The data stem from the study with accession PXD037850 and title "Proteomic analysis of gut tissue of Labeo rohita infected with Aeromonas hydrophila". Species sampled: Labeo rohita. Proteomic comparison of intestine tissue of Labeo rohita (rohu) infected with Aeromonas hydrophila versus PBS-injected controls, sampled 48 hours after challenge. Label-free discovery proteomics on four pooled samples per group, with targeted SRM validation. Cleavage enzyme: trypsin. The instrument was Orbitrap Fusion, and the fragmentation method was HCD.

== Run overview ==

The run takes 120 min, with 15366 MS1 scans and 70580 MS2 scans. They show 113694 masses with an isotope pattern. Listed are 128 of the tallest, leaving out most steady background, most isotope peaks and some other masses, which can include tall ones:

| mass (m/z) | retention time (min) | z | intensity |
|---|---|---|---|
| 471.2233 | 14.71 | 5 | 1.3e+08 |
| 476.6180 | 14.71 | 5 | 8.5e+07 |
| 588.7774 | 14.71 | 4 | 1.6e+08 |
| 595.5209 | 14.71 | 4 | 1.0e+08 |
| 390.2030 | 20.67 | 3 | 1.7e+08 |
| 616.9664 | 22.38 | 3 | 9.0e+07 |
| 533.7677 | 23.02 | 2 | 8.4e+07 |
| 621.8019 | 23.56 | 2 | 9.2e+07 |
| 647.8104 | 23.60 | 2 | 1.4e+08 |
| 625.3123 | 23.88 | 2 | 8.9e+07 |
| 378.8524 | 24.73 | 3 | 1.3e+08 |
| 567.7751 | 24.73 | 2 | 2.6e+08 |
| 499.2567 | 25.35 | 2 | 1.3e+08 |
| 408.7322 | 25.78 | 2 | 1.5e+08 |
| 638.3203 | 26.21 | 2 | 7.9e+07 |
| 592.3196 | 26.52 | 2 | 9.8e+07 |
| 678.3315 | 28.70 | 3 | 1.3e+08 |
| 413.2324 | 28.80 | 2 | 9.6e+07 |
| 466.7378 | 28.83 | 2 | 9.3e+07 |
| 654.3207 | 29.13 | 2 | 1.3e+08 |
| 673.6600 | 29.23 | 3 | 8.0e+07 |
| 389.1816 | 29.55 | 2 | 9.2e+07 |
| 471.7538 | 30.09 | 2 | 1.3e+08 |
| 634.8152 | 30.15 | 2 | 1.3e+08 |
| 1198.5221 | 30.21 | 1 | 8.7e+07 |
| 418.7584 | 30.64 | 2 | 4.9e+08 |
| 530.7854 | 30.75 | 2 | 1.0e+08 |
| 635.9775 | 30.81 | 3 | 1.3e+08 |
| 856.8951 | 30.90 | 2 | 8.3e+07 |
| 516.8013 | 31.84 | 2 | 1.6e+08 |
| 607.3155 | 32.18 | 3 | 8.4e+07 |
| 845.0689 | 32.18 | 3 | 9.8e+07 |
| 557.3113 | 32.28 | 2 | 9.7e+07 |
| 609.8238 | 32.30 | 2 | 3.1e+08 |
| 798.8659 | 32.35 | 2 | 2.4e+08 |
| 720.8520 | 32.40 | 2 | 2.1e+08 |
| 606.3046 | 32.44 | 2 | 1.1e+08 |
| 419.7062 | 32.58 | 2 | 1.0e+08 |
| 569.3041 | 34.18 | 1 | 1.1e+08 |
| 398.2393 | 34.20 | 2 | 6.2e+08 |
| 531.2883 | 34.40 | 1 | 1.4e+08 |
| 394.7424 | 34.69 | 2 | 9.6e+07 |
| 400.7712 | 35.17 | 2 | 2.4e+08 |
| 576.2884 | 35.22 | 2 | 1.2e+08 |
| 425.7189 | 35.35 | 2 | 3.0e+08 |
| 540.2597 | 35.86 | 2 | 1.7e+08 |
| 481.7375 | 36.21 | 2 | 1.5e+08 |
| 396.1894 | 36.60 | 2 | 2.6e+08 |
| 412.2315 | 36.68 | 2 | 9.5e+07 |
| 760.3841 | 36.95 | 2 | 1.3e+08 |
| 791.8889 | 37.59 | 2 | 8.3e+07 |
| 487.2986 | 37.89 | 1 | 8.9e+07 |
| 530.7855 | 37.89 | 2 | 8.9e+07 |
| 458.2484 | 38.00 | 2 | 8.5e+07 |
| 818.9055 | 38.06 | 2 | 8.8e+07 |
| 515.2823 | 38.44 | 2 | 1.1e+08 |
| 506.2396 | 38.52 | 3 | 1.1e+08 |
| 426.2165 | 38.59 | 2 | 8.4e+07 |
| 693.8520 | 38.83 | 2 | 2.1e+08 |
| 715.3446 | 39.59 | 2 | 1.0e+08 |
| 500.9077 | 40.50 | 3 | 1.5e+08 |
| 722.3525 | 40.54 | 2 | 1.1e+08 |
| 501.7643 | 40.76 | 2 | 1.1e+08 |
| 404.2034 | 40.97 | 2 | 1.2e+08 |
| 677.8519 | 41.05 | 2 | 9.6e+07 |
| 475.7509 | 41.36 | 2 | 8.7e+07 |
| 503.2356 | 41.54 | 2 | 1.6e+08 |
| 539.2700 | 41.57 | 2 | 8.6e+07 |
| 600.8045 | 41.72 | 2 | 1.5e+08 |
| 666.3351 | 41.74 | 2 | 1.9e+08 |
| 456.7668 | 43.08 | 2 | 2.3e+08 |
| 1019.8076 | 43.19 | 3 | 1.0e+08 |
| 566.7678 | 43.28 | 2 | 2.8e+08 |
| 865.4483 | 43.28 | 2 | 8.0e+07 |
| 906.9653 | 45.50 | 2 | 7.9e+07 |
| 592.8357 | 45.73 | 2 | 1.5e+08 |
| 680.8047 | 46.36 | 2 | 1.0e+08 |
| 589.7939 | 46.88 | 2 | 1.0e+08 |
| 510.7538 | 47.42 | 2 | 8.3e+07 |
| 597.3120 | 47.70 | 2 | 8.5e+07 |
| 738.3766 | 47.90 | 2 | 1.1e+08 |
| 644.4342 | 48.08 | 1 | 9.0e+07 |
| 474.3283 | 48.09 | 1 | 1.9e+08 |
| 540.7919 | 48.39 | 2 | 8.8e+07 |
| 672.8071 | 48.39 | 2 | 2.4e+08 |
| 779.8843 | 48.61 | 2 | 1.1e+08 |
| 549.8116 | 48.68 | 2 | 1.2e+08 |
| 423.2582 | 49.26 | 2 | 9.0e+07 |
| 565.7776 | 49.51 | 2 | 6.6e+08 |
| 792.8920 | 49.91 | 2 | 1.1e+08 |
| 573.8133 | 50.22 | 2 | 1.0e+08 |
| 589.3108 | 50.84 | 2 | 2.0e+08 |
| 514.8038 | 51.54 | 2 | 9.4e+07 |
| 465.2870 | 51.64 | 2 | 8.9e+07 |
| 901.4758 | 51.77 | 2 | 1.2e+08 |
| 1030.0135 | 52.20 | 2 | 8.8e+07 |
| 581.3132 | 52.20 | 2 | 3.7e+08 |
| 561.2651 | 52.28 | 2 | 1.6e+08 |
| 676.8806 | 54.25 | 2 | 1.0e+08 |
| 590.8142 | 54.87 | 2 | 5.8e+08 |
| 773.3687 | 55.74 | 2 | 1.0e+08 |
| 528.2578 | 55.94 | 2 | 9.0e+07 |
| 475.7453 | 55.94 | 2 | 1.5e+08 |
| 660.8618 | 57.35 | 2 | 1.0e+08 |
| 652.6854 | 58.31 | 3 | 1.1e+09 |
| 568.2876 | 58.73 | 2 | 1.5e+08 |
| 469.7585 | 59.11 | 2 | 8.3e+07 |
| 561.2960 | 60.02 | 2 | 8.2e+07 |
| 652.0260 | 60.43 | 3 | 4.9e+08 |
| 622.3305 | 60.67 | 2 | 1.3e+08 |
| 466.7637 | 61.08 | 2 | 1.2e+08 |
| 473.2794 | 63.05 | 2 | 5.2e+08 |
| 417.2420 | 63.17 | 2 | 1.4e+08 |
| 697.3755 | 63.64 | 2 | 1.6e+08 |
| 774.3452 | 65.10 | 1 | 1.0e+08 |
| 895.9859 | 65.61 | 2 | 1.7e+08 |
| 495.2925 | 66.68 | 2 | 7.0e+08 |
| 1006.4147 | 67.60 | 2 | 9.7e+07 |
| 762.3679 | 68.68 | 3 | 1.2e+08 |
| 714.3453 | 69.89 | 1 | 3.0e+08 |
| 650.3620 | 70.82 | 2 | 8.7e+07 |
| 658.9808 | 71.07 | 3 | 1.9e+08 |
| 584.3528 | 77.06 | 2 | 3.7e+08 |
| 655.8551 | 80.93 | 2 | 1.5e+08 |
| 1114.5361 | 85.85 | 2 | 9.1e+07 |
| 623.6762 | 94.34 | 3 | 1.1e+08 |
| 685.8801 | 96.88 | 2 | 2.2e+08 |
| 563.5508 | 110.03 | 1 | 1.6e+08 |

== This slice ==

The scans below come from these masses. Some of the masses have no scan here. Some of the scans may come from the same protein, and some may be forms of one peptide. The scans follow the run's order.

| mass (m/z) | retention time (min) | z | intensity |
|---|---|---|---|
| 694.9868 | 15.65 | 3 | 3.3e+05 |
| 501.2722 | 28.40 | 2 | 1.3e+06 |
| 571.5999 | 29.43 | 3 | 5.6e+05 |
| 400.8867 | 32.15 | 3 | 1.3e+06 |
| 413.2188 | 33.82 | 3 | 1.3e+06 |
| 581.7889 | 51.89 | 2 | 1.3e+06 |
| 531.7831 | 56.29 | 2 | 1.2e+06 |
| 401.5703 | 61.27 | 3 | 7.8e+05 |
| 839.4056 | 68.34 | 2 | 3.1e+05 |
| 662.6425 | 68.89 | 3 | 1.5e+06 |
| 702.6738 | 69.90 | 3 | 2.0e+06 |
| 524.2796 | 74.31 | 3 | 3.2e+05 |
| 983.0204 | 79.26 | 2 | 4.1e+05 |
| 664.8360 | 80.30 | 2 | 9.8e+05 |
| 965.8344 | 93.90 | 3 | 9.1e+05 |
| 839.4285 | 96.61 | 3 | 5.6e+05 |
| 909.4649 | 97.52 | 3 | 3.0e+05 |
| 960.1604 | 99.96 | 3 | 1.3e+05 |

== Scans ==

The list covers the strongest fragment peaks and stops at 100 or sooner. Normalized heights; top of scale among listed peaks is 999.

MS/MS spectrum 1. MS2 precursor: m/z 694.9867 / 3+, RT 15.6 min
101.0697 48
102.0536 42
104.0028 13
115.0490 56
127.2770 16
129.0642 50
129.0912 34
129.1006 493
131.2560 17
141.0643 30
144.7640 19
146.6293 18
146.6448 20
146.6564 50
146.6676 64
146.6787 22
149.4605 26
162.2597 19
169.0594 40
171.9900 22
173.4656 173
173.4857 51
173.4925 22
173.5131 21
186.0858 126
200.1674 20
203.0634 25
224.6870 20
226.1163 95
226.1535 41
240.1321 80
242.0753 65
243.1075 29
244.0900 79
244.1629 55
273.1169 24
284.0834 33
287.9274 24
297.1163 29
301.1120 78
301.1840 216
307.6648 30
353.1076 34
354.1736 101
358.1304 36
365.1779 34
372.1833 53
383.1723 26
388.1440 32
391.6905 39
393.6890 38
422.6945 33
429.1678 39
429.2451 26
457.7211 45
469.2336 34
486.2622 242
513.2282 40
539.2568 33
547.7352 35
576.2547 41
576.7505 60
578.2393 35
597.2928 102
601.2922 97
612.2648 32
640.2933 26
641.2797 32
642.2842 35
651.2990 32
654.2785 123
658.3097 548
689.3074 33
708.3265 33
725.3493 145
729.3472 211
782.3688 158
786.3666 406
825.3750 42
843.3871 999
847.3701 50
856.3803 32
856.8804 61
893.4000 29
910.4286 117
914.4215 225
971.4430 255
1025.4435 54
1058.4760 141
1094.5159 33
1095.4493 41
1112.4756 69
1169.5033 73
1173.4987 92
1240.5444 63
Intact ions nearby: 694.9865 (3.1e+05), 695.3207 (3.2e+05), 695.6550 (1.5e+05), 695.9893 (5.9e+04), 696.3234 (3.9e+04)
Plausible peptides:
#1 GGEKPQQGQDSGAGGAGDGQGPK (99%)
Protein: Bifunctional glutamate/proline--tRNA ligase (H4Q32_011276, A0ABQ8LV66)
Annotation: immonium Q 101.07, immonium E 102.05, b2 115.05, int. GA 129.06, y1-H2O 129.10, int. QG 186.09, int. DS 203.06, b5-H2O++ 226.12, y2-H2O 226.15, int. GQG 243.11, b3 244.09, y2 244.16, int. SGAG 273.12, int. GQD 301.11, y3 301.18, b4-H2O 354.17, int. GDGQ 358.13, y8++ 365.18, b4 372.18, b8-NH3++ 383.17, int. GQDS 388.14, b8++ 391.69, y9++ 393.69, int. QGQD 429.17, y4 429.25, y11++ 457.72, b5 469.23, y5 486.26, b10++ 513.23, b11-H2O++ 547.74, b12-H2O++ 576.25, b12-NH3++ 576.75, b6 597.29, y6 601.29, b13-NH3++ 612.26, y7-H2O 640.29, y7-NH3 641.28, y15-H2O++ 642.28, int. PQQGQD 654.28, y7 658.31, precursor-NH3+++ 689.31, b7-NH3 708.33, b7 725.35, y8 729.35, b8 782.37, y9 786.37, y10-H2O 825.38, y10 843.39, y19-H2O++ 847.37, y19++ 856.38, y19++ M+1 856.88, b9-NH3 893.40, b9 910.43, y11 914.42, y12 971.44, b10 1025.44, y13 1058.48, b11-NH3 1095.45, b11 1112.48, b12 1169.50, y14 1173.50, b13 1240.54

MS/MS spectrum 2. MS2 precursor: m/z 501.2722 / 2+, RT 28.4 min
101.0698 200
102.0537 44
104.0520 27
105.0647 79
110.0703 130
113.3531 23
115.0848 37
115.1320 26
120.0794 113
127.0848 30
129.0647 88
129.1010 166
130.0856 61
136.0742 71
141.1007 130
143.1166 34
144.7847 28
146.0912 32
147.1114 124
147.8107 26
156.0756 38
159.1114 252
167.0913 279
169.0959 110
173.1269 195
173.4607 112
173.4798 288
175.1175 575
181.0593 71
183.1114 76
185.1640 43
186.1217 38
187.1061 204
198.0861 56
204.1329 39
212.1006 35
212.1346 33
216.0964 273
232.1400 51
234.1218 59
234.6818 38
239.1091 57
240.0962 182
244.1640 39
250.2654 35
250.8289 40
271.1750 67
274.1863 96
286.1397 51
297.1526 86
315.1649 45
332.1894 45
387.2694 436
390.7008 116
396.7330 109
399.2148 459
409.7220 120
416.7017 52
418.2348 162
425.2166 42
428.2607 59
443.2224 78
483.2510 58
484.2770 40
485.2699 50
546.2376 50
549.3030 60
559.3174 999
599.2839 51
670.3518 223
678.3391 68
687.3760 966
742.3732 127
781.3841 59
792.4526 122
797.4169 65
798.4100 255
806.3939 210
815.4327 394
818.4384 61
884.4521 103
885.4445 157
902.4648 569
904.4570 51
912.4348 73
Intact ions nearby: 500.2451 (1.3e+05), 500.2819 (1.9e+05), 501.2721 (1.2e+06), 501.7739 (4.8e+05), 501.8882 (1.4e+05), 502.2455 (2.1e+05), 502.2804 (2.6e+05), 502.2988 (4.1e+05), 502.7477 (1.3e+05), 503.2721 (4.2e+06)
Plausible peptides:
#1 VSQQGDLVR (99%)
Protein: Bifunctional glutamate/proline--tRNA ligase (H4Q32_011276, A0ABQ8LV66)
Annotation: immonium Q 101.07, a2 159.11, b2-H2O 169.10, y1 175.12, b2 187.11, int. SQ-H2O 198.09, int. SQ 216.10, y2 274.19, int. GDL 286.14, b3-H2O 297.15, b3 315.16, y3 387.27, y7-H2O++ 399.21, b4-H2O 425.22, b4 443.22, y4-NH3 485.27, y5 559.32, y6-NH3 670.35, y6 687.38, y7-H2O 797.42, y7-NH3 798.41, y7 815.43, y8-H2O 884.45, y8-NH3 885.44, y8 902.46

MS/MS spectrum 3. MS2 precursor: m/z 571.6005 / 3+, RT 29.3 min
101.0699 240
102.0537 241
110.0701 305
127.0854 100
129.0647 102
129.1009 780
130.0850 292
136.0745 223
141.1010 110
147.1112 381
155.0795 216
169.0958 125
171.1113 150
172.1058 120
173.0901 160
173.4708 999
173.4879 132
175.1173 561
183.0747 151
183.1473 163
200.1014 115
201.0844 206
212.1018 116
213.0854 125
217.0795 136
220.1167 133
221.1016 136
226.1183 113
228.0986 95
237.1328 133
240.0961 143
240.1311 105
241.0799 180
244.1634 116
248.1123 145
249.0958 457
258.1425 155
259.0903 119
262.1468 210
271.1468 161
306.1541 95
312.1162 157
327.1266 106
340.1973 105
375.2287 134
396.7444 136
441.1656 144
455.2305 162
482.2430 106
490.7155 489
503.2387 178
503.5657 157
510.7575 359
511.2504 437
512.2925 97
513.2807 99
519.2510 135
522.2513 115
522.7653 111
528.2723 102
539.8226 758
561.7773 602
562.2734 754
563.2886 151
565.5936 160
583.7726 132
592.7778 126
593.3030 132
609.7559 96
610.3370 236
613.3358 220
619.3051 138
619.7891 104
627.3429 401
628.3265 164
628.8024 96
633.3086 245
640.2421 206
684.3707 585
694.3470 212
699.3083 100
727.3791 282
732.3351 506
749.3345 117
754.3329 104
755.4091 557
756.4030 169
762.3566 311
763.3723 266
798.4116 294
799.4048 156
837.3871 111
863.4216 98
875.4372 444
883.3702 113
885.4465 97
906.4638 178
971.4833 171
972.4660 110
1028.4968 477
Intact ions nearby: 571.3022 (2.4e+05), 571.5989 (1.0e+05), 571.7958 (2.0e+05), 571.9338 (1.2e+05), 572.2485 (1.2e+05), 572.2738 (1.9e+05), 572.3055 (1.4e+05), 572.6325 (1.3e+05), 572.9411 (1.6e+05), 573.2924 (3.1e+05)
Plausible peptides:
#1 QAEEAEEQANTHLSR (99%)
Protein: a variant or close relative of Myosin-7 (H4Q32_019860, A0ABQ8LDE7)
Annotation: a1 101.07, immonium E 102.05, immonium H 110.07, a2 172.11, y1 175.12, b2-NH3 183.07, b2 200.10, y2 262.15, b3-NH3 312.12, y3 375.23, b4-NH3 441.17, y8-NH3++ 455.23, y4 512.29, y9-H2O++ 519.25, y9++ 528.27, precursor-H2O+++ 565.59, y10-H2O++ 583.77, y10++ 592.78, y5 613.34, y11-H2O++ 619.31, y11-NH3++ 619.79, b6-H2O 640.24, y6 727.38, y7 798.41
Apparently also in the isolation window: IGSEAGPQQVR (2+, m/z 571.30): b2 171.11, b3 258.14, y6 684.37, y7 755.41, y9 971.48, y10 1028.50

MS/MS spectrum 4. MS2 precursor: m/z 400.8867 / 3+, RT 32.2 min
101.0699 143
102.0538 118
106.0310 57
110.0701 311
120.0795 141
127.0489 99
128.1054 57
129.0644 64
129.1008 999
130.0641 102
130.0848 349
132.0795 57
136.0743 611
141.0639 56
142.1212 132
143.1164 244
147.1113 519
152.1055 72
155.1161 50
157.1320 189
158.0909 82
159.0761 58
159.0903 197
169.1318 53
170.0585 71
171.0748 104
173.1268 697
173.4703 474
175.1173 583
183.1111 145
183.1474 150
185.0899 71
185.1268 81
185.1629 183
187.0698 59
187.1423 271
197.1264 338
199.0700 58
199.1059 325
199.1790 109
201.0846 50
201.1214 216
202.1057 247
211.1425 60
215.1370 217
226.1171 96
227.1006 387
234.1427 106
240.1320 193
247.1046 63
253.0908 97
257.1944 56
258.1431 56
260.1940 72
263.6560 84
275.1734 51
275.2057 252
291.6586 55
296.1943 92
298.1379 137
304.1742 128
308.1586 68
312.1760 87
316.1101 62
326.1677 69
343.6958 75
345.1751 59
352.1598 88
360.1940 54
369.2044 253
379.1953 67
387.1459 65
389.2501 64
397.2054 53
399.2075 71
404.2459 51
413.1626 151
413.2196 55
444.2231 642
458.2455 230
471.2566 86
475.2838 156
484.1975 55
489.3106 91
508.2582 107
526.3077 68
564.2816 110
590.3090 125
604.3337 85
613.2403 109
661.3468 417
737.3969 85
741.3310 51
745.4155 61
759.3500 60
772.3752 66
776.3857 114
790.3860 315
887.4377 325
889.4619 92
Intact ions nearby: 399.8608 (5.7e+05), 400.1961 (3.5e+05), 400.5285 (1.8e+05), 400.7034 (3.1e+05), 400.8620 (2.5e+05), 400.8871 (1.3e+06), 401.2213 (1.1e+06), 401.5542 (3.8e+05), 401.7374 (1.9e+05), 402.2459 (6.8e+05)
Plausible peptides:
#1 LTVPEADAEKK (99%)
Protein: Bifunctional glutamate/proline--tRNA ligase (H4Q32_011276, A0ABQ8LV66)
Annotation: immonium E 102.05, y1-H2O 129.10, y1-NH3 130.08, y1 147.11, a2 187.14, b2-H2O 197.13, b2 215.14, y2-H2O 257.19, y2 275.21, b3-H2O 296.19, int. PEA 298.14, int. VPE-H2O 308.16, int. EAD 316.11, int. VPE 326.17, int. EADA 387.15, int. VPEA 397.21, y3 404.25, int. PEAD 413.16, y8++ 444.22, y4 475.28, int. PEADA 484.20, y5 590.31, int. PEADAE 613.24, y6 661.35, y7-H2O 772.38, y7 790.39, y8 887.44

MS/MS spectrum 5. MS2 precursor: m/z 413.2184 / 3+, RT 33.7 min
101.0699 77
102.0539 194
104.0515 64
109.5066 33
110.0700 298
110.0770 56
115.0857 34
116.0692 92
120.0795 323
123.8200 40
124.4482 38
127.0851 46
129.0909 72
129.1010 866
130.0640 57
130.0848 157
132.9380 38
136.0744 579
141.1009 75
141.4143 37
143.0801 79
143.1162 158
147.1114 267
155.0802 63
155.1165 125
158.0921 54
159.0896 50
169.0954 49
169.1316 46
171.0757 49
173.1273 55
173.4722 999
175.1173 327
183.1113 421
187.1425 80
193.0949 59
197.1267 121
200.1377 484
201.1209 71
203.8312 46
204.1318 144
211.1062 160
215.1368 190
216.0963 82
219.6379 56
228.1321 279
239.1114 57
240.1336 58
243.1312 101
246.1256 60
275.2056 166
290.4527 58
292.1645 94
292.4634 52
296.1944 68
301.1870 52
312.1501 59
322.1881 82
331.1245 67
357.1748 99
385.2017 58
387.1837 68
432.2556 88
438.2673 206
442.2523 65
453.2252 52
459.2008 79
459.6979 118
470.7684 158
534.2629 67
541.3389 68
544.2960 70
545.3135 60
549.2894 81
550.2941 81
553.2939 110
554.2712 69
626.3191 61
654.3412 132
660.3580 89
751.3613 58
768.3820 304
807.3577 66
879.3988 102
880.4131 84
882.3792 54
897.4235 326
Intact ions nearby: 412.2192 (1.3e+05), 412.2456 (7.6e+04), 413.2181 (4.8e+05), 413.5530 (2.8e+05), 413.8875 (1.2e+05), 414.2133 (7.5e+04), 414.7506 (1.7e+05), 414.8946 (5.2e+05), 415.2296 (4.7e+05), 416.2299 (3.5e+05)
Plausible peptides:
#1 LNLENTDYKK (99%)
Protein: Bifunctional glutamate/proline--tRNA ligase (H4Q32_011276, A0ABQ8LV66)
Annotation: immonium E 102.05, y1-H2O 129.10, y1-NH3 130.08, immonium Y 136.07, y1 147.11, a2 200.14, b2-NH3 211.11, y3++ 219.64, b2 228.13, y2 275.21, int. NTD 331.12, int. NLE 357.17, y3 438.27, y4 553.29, y5 654.34, y6-NH3 751.36, y6 768.38, y7 897.42

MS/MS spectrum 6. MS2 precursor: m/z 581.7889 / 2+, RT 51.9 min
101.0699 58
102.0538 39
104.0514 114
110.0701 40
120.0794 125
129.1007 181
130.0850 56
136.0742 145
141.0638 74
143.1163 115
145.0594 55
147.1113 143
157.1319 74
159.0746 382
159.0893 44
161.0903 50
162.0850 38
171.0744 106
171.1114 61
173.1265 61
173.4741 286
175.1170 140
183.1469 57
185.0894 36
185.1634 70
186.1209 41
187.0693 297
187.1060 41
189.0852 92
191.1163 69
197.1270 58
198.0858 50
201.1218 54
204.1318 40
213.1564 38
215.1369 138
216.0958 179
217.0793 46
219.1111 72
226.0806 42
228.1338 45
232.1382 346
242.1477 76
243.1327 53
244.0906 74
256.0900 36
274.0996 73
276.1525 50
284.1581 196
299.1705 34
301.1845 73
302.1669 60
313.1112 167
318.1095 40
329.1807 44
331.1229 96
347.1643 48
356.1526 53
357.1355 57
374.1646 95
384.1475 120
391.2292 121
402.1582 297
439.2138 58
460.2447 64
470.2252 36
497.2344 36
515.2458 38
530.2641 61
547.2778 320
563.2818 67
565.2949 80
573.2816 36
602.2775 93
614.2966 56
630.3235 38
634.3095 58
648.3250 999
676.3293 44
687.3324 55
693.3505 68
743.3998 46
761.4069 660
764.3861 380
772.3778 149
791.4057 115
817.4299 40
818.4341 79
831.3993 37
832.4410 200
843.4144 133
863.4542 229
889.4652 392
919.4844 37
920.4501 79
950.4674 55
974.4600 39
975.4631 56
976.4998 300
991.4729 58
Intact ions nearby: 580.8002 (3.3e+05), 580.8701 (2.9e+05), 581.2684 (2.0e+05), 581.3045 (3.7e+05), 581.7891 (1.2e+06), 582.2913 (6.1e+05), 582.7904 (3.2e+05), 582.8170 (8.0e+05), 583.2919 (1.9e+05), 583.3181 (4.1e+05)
Plausible peptides:
#1 DASGAITSLDGR (99%)
Protein: Bifunctional glutamate/proline--tRNA ligase (H4Q32_011276, A0ABQ8LV66)
Annotation: int. SG 145.06, a2 159.07, int. TS-CO 161.09, int. TS-H2O 171.07, int. SL-CO 173.13, y1 175.12, b2 187.07, int. TS 189.09, int. IT-H2O 197.13, int. ASG-H2O 198.09, int. SL 201.12, int. IT 215.14, int. ASG 216.10, y2 232.14, int. GAI 242.15, b3-H2O 256.09, b3 274.10, int. ITS-H2O 284.16, int. ITS 302.17, b4-H2O 313.11, int. SGAI 329.18, b4 331.12, y3 347.16, a5 374.16, b5-H2O 384.15, b5 402.16, y4 460.24, b6-H2O 497.23, b6 515.25, y5 547.28, y6 648.33, y7-H2O 743.40, y7 761.41, y8 832.44, y9 889.47, y10 976.50

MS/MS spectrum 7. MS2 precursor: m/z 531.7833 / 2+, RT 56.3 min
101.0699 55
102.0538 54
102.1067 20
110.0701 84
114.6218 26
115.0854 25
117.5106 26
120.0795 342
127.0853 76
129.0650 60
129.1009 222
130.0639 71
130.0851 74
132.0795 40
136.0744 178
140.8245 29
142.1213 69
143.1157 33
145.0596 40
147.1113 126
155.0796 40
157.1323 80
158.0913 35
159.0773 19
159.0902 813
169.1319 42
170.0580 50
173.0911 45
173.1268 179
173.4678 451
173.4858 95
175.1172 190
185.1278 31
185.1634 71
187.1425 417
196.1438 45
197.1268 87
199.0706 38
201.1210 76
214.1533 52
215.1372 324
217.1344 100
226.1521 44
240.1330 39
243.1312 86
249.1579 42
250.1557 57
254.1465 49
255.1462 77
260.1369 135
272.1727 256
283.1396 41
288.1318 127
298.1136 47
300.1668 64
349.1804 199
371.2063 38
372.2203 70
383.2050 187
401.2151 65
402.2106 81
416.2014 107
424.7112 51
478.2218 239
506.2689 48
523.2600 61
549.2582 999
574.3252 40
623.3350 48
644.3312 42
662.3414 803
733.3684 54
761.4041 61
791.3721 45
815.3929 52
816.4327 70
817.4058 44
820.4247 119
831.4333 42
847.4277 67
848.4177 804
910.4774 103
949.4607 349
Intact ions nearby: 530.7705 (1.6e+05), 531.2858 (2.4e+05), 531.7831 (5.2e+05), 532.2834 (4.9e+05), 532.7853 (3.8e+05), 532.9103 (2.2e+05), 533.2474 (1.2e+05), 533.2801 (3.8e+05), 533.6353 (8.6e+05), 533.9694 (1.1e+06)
Plausible peptides:
#1 ITWLAESSR (99%)
Protein: Bifunctional glutamate/proline--tRNA ligase (H4Q32_011276, A0ABQ8LV66)
Annotation: immonium E 102.05, int. LA-CO 157.13, y1-NH3 158.09, immonium W 159.09, y1 175.12, int. LA 185.13, a2 187.14, b2-H2O 197.13, b2 215.14, int. TW-CO 260.14, int. WL-CO 272.17, int. TW 288.13, int. WL 300.17, y3 349.18, int. WLA 371.21, b3-H2O 383.21, b3 401.22, y7-NH3++ 416.20, y7++ 424.71, y4 478.22, precursor-NH3++ 523.26, y5 549.26, y6-H2O 644.33, y6 662.34, y7 848.42, y8 949.46

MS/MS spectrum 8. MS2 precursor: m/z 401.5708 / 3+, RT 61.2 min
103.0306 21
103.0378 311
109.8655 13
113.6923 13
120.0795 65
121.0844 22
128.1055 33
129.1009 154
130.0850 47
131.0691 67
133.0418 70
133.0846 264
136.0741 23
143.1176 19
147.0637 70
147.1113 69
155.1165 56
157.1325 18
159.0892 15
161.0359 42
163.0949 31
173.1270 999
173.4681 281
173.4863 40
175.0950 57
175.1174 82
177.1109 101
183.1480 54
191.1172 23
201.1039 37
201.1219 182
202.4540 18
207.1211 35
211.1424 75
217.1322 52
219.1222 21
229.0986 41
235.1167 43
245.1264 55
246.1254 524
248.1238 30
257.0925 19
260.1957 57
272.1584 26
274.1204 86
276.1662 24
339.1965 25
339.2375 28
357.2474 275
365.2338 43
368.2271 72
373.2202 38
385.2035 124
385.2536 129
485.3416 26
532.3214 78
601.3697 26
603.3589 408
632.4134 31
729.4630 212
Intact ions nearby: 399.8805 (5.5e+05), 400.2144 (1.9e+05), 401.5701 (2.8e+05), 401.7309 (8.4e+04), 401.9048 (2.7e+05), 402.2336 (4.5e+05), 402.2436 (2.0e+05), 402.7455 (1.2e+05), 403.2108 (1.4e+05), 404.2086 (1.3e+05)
Plausible peptides:
#1 SLC(+57.02)IPFKPLK (99%)
Protein: Bifunctional glutamate/proline--tRNA ligase (H4Q32_011276, A0ABQ8LV66)
Annotation: immonium F 120.08, y1-H2O 129.10, y1-NH3 130.09, immonium C(cam) 133.04, y1 147.11, a2 173.13, b2 201.12, y2 260.20, y3-H2O 339.24, y3 357.25, y6++ 365.23, int. PFK 373.22, y4 485.34, y5 632.41, y6 729.46

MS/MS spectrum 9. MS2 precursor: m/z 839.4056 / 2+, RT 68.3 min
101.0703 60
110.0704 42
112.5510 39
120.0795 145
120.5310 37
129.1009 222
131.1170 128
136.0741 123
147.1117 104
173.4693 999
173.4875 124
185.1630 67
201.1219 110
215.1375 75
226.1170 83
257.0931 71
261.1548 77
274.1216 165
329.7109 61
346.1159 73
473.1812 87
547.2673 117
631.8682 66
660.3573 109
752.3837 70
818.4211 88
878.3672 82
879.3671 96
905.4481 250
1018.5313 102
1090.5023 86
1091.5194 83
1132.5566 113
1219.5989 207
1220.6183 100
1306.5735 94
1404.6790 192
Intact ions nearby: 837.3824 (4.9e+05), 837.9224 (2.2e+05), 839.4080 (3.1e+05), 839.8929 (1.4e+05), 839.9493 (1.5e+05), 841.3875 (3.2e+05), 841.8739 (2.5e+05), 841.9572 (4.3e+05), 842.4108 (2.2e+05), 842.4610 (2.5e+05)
Plausible peptides:
#1 LC(+57.02)GQSNLSSALGDLDK (90%)
Protein: Bifunctional glutamate/proline--tRNA ligase (H4Q32_011276, A0ABQ8LV66)
Annotation: immonium Q 101.07, y1-H2O 129.10, y1 147.11, b2 274.12, int. C(+57.02)GQ 346.12, y5 547.27, y6 660.36, y8 818.42, y9 905.45, y10 1018.53, y11 1132.56, y12 1219.60, y14 1404.68

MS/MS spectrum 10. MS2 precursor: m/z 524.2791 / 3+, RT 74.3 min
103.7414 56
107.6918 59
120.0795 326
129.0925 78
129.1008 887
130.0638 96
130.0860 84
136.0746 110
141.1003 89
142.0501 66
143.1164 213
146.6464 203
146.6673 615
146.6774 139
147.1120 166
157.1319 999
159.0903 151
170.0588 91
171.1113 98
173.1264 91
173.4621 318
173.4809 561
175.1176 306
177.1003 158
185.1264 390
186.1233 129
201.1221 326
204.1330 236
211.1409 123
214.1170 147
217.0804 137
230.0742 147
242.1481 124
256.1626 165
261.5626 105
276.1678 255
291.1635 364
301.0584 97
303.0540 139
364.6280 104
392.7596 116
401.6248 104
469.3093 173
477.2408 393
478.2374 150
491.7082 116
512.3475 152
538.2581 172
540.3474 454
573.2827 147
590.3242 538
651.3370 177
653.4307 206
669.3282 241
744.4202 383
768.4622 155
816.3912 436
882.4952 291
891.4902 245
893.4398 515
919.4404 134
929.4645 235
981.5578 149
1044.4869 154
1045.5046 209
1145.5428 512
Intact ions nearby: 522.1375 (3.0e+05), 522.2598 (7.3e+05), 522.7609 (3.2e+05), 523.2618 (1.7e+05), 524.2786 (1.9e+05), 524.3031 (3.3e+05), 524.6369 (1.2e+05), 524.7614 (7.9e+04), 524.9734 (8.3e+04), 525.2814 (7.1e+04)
Plausible peptides:
#1 ALAAVTDLFEEHVR (90%)
Protein: N-acetylgalactosamine-6-sulfatase (ROHU_026745, A0A498ML35)
Annotation: immonium F 120.08, a2 157.13, y1 175.12, b2 185.13, int. AAV 242.15, b3 256.16, y9++ 573.28, y5 669.33, y6 816.39, y7 929.46, y8 1044.49, y9 1145.54
Apparently also in the isolation window: KGGIIAIDNVLWSGK (3+, m/z 524.30): y1 147.11, b2 186.12, y2 204.13, y3 291.16, b5 469.31, y4 477.24, b6 540.35, y5 590.32, b7 653.43, b9 882.50, b10 981.56

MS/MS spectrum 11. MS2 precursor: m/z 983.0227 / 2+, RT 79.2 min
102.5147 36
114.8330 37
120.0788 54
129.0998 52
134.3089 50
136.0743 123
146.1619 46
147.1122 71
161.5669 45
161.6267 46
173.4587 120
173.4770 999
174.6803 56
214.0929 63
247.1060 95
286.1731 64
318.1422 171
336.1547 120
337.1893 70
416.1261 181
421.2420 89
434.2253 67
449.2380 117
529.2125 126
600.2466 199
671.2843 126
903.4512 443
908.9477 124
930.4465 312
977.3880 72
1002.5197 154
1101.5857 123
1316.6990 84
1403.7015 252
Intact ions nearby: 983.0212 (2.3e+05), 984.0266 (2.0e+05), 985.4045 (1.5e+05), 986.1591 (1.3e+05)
Plausible peptides:
#1 YTALLSSQVVPVC(+57.02)ISEAK (99%)
Protein: Bifunctional glutamate/proline--tRNA ligase (H4Q32_011276, A0ABQ8LV66)
Annotation: immonium Y 136.07, y1 147.11, b2-H2O 247.11, int. TAL 286.17, b3-H2O 318.14, b3 336.15, a4 421.24, y4 434.23, b4 449.24, y8 903.45, y9 1002.52, y10 1101.59, y12 1316.70, y13 1403.70

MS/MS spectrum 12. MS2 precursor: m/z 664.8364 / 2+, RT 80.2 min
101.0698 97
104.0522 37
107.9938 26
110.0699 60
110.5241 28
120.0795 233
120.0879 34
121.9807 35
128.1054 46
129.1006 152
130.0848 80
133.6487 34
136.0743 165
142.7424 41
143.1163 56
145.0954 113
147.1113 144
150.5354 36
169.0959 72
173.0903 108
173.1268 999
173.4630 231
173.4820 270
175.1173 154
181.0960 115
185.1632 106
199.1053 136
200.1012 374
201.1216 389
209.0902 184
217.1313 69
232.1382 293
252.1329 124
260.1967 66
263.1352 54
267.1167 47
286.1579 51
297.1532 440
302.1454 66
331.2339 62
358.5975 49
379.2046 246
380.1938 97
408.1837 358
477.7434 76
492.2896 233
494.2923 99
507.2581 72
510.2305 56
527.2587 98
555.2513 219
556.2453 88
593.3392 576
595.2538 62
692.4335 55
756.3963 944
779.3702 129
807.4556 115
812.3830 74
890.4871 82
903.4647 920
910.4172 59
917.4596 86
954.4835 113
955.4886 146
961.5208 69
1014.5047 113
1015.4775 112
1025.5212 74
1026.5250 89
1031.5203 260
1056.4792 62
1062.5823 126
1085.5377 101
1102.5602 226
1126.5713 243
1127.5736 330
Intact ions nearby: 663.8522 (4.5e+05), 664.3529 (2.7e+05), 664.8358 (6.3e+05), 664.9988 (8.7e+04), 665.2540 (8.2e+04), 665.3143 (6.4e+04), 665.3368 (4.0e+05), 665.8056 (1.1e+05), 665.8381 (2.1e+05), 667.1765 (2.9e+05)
Plausible peptides:
#1 EPAQFYTLFGR (99%)
Protein: Bifunctional glutamate/proline--tRNA ligase (H4Q32_011276, A0ABQ8LV66)
Annotation: immonium Q 101.07, immonium F 120.08, immonium Y 136.07, int. PA 169.10, y1 175.12, a2 199.11, int. AQ 200.10, b2-H2O 209.09, y2 232.14, int. PAQ 297.15, y3 379.20, b4-H2O 408.18, y4 492.29, y8-H2O++ 507.26, int. AQFY 510.23, b5-H2O 555.25, y5 593.34, y6 756.40, y7 903.46, y8 1031.52, y9-NH3 1085.54, y9 1102.56
Apparently also in the isolation window: TVTAM(+15.99)DVVYALK (2+, m/z 663.85): y1 147.11, b2 201.12, y2 260.20, y3 331.23, y4 494.29, y7 807.46, y8 954.48, y9 1025.52, y10 1126.57

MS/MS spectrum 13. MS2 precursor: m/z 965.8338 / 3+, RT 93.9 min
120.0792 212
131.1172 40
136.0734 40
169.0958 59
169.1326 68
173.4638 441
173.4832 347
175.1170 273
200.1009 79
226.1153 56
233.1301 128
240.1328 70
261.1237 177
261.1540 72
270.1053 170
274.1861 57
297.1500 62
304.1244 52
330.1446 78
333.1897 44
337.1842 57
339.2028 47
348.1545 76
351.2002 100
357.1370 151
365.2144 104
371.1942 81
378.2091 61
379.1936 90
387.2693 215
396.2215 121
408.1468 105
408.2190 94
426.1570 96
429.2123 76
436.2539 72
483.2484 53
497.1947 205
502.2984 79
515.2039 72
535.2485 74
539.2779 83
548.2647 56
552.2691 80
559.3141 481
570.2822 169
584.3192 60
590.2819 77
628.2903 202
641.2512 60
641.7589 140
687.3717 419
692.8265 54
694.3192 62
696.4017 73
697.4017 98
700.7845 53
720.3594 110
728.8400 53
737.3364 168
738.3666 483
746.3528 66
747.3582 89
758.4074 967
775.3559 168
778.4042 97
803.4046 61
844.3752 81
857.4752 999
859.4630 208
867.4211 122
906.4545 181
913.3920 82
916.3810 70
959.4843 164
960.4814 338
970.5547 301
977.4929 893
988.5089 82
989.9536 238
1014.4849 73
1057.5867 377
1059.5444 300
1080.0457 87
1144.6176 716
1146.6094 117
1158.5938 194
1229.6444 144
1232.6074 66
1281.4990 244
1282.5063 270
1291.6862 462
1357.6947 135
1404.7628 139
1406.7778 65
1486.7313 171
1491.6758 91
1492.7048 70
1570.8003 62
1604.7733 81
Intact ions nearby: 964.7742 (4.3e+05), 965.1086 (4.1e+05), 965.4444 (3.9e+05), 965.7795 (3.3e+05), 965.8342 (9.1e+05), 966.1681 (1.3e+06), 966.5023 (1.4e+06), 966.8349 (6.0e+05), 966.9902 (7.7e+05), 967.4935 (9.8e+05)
Plausible peptides:
#1 QAPVSSPAPAAPGDSSALFSSIVAQGDLVR (99%)
Protein: Bifunctional glutamate/proline--tRNA ligase (H4Q32_011276, A0ABQ8LV66)
Annotation: immonium F 120.08, int. AP 169.10, y1 175.12, b2 200.10, int. APG 226.12, int. APA 240.13, int. PGD 270.11, y2 274.19, b3 297.15, int. PAPA 337.18, int. PGDS 357.14, y7-NH3++ 371.19, b4-H2O 378.21, b4-NH3 379.19, y3 387.27, b4 396.22, int. PAPAA 408.22, b5 483.25, y4 502.30, int. PGDSSA 515.20, int. PVSSPA 539.28, b6-H2O 552.27, y5 559.31, b6 570.28, y6 687.37, b8-H2O 720.36, b8 738.37, y7 758.41, y8 857.48, b10 906.45, b11-H2O 959.48, y9 970.55, b11 977.49, y10 1057.59, y11 1144.62, y12 1291.69, y13 1404.76, b17 1491.68, b18 1604.77

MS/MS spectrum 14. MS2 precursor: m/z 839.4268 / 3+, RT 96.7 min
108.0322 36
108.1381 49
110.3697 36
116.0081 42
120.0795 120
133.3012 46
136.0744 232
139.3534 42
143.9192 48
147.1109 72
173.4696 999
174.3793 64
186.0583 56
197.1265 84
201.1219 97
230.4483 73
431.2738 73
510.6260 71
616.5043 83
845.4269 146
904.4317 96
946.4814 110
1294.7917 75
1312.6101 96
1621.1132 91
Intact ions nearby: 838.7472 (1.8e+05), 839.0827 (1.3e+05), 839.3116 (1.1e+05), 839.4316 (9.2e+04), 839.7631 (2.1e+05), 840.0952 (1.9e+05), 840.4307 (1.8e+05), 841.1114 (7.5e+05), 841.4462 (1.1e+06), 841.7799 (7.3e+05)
Plausible peptides: no reliable match

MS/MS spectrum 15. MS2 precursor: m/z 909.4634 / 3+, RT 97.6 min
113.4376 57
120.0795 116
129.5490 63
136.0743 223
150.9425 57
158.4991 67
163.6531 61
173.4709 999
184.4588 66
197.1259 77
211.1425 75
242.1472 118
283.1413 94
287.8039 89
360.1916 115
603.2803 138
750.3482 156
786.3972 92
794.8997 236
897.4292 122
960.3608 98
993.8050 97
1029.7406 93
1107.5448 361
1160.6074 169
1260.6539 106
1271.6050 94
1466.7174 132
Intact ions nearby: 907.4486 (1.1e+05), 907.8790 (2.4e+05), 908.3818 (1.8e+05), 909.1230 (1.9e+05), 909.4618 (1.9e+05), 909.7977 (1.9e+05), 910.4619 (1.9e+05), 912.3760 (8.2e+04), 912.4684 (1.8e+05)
Plausible peptides:
#1 IGALFANDPGTTTPVYPLFFGGGQER with an M+1 precursor (60%)
Protein: Espin (ROHU_033981, A0A498LFU9), if the peptide is right
Annotation: immonium F 120.08, immonium Y 136.07, b3 242.15, int. PVY 360.19, y6 603.28, y7 750.35, y8 897.43, y10 1107.54, y13 1466.72

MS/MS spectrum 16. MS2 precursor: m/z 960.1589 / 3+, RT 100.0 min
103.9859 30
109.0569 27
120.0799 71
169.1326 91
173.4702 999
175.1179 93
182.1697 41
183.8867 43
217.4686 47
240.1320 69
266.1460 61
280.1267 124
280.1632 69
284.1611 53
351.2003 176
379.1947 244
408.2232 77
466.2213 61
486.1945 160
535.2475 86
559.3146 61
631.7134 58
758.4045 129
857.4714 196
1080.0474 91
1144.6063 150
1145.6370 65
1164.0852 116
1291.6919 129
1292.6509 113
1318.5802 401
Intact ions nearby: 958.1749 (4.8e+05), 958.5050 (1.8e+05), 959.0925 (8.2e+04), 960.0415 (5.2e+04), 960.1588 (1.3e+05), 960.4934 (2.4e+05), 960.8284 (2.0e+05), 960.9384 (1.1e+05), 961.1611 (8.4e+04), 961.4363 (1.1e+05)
Against scan 13, the neutral mass is about 17.02 Da lighter. Recurring here: that scan's y1, y5, y7, y8, y11 and y12. Shifted by that mass: scan 13's b3 to 280.13, b4 to 379.19, b5 to 466.22.
Plausible peptides:
#1 (-17.03)-QAPVSSPAPAAPGDSSALFSSIVAQGDLVR (90%)
Protein: Bifunctional glutamate/proline--tRNA ligase (H4Q32_011276, A0ABQ8LV66)
Annotation: immonium F 120.08, y1 175.12, int. APA 240.13, int. PAP 266.15, b3 280.13, y5++ 280.16, a4 351.20, b4 379.19, int. PAPAA 408.22, b5 466.22, b6-H2O 535.25, y5 559.31, y7 758.40, y8 857.47, y11 1144.61, y12 1291.69

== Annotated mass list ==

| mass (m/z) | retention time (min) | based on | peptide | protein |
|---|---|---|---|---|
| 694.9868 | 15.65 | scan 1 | GGEKPQQGQDSGAGGAGDGQGPK | Bifunctional glutamate/proline--tRNA ligase (A0ABQ8LV66) |
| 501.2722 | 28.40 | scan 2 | VSQQGDLVR | Bifunctional glutamate/proline--tRNA ligase (A0ABQ8LV66) |
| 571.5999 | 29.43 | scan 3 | QAEEAEEQANTHLSR | a variant or close relative of Myosin-7 (A0ABQ8LDE7) |
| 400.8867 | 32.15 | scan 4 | LTVPEADAEKK | Bifunctional glutamate/proline--tRNA ligase (A0ABQ8LV66) |
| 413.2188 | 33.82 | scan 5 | LNLENTDYKK | Bifunctional glutamate/proline--tRNA ligase (A0ABQ8LV66) |
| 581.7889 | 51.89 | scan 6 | DASGAITSLDGR | Bifunctional glutamate/proline--tRNA ligase (A0ABQ8LV66) |
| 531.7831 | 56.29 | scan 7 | ITWLAESSR | Bifunctional glutamate/proline--tRNA ligase (A0ABQ8LV66) |
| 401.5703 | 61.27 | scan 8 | SLC(+57.02)IPFKPLK | Bifunctional glutamate/proline--tRNA ligase (A0ABQ8LV66) |
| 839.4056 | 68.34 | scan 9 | LC(+57.02)GQSNLSSALGDLDK | Bifunctional glutamate/proline--tRNA ligase (A0ABQ8LV66) |
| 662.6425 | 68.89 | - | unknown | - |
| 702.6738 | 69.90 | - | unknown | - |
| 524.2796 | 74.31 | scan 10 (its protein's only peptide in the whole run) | ALAAVTDLFEEHVR | N-acetylgalactosamine-6-sulfatase (A0A498ML35) (rests on one peptide) |
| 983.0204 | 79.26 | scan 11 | YTALLSSQVVPVC(+57.02)ISEAK | Bifunctional glutamate/proline--tRNA ligase (A0ABQ8LV66) |
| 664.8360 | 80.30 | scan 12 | EPAQFYTLFGR | Bifunctional glutamate/proline--tRNA ligase (A0ABQ8LV66) |
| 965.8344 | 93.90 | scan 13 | QAPVSSPAPAAPGDSSALFSSIVAQGDLVR | Bifunctional glutamate/proline--tRNA ligase (A0ABQ8LV66) |
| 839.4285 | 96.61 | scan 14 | unknown | - |
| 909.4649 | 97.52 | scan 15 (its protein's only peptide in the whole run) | IGALFANDPGTTTPVYPLFFGGGQER with an M+1 precursor (uncertain) | Espin (A0A498LFU9), if the peptide is right (rests on one peptide) |
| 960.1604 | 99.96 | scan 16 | (-17.03)-QAPVSSPAPAAPGDSSALFSSIVAQGDLVR | Bifunctional glutamate/proline--tRNA ligase (A0ABQ8LV66) |

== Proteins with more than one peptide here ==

- Scans 1, 2, 4, 5, 6, 7, 8, 9, 11, 12, 13 and 16: 11 peptides of Bifunctional glutamate/proline--tRNA ligase (H4Q32_011276, A0ABQ8LV66). These scans cover residues 88-103, 511-528, 586-607, 611-619, 744-773, 994-1002, 1161-1183, 1564-1574, 1652-1661 and 1674-1684 of its 1686 residues.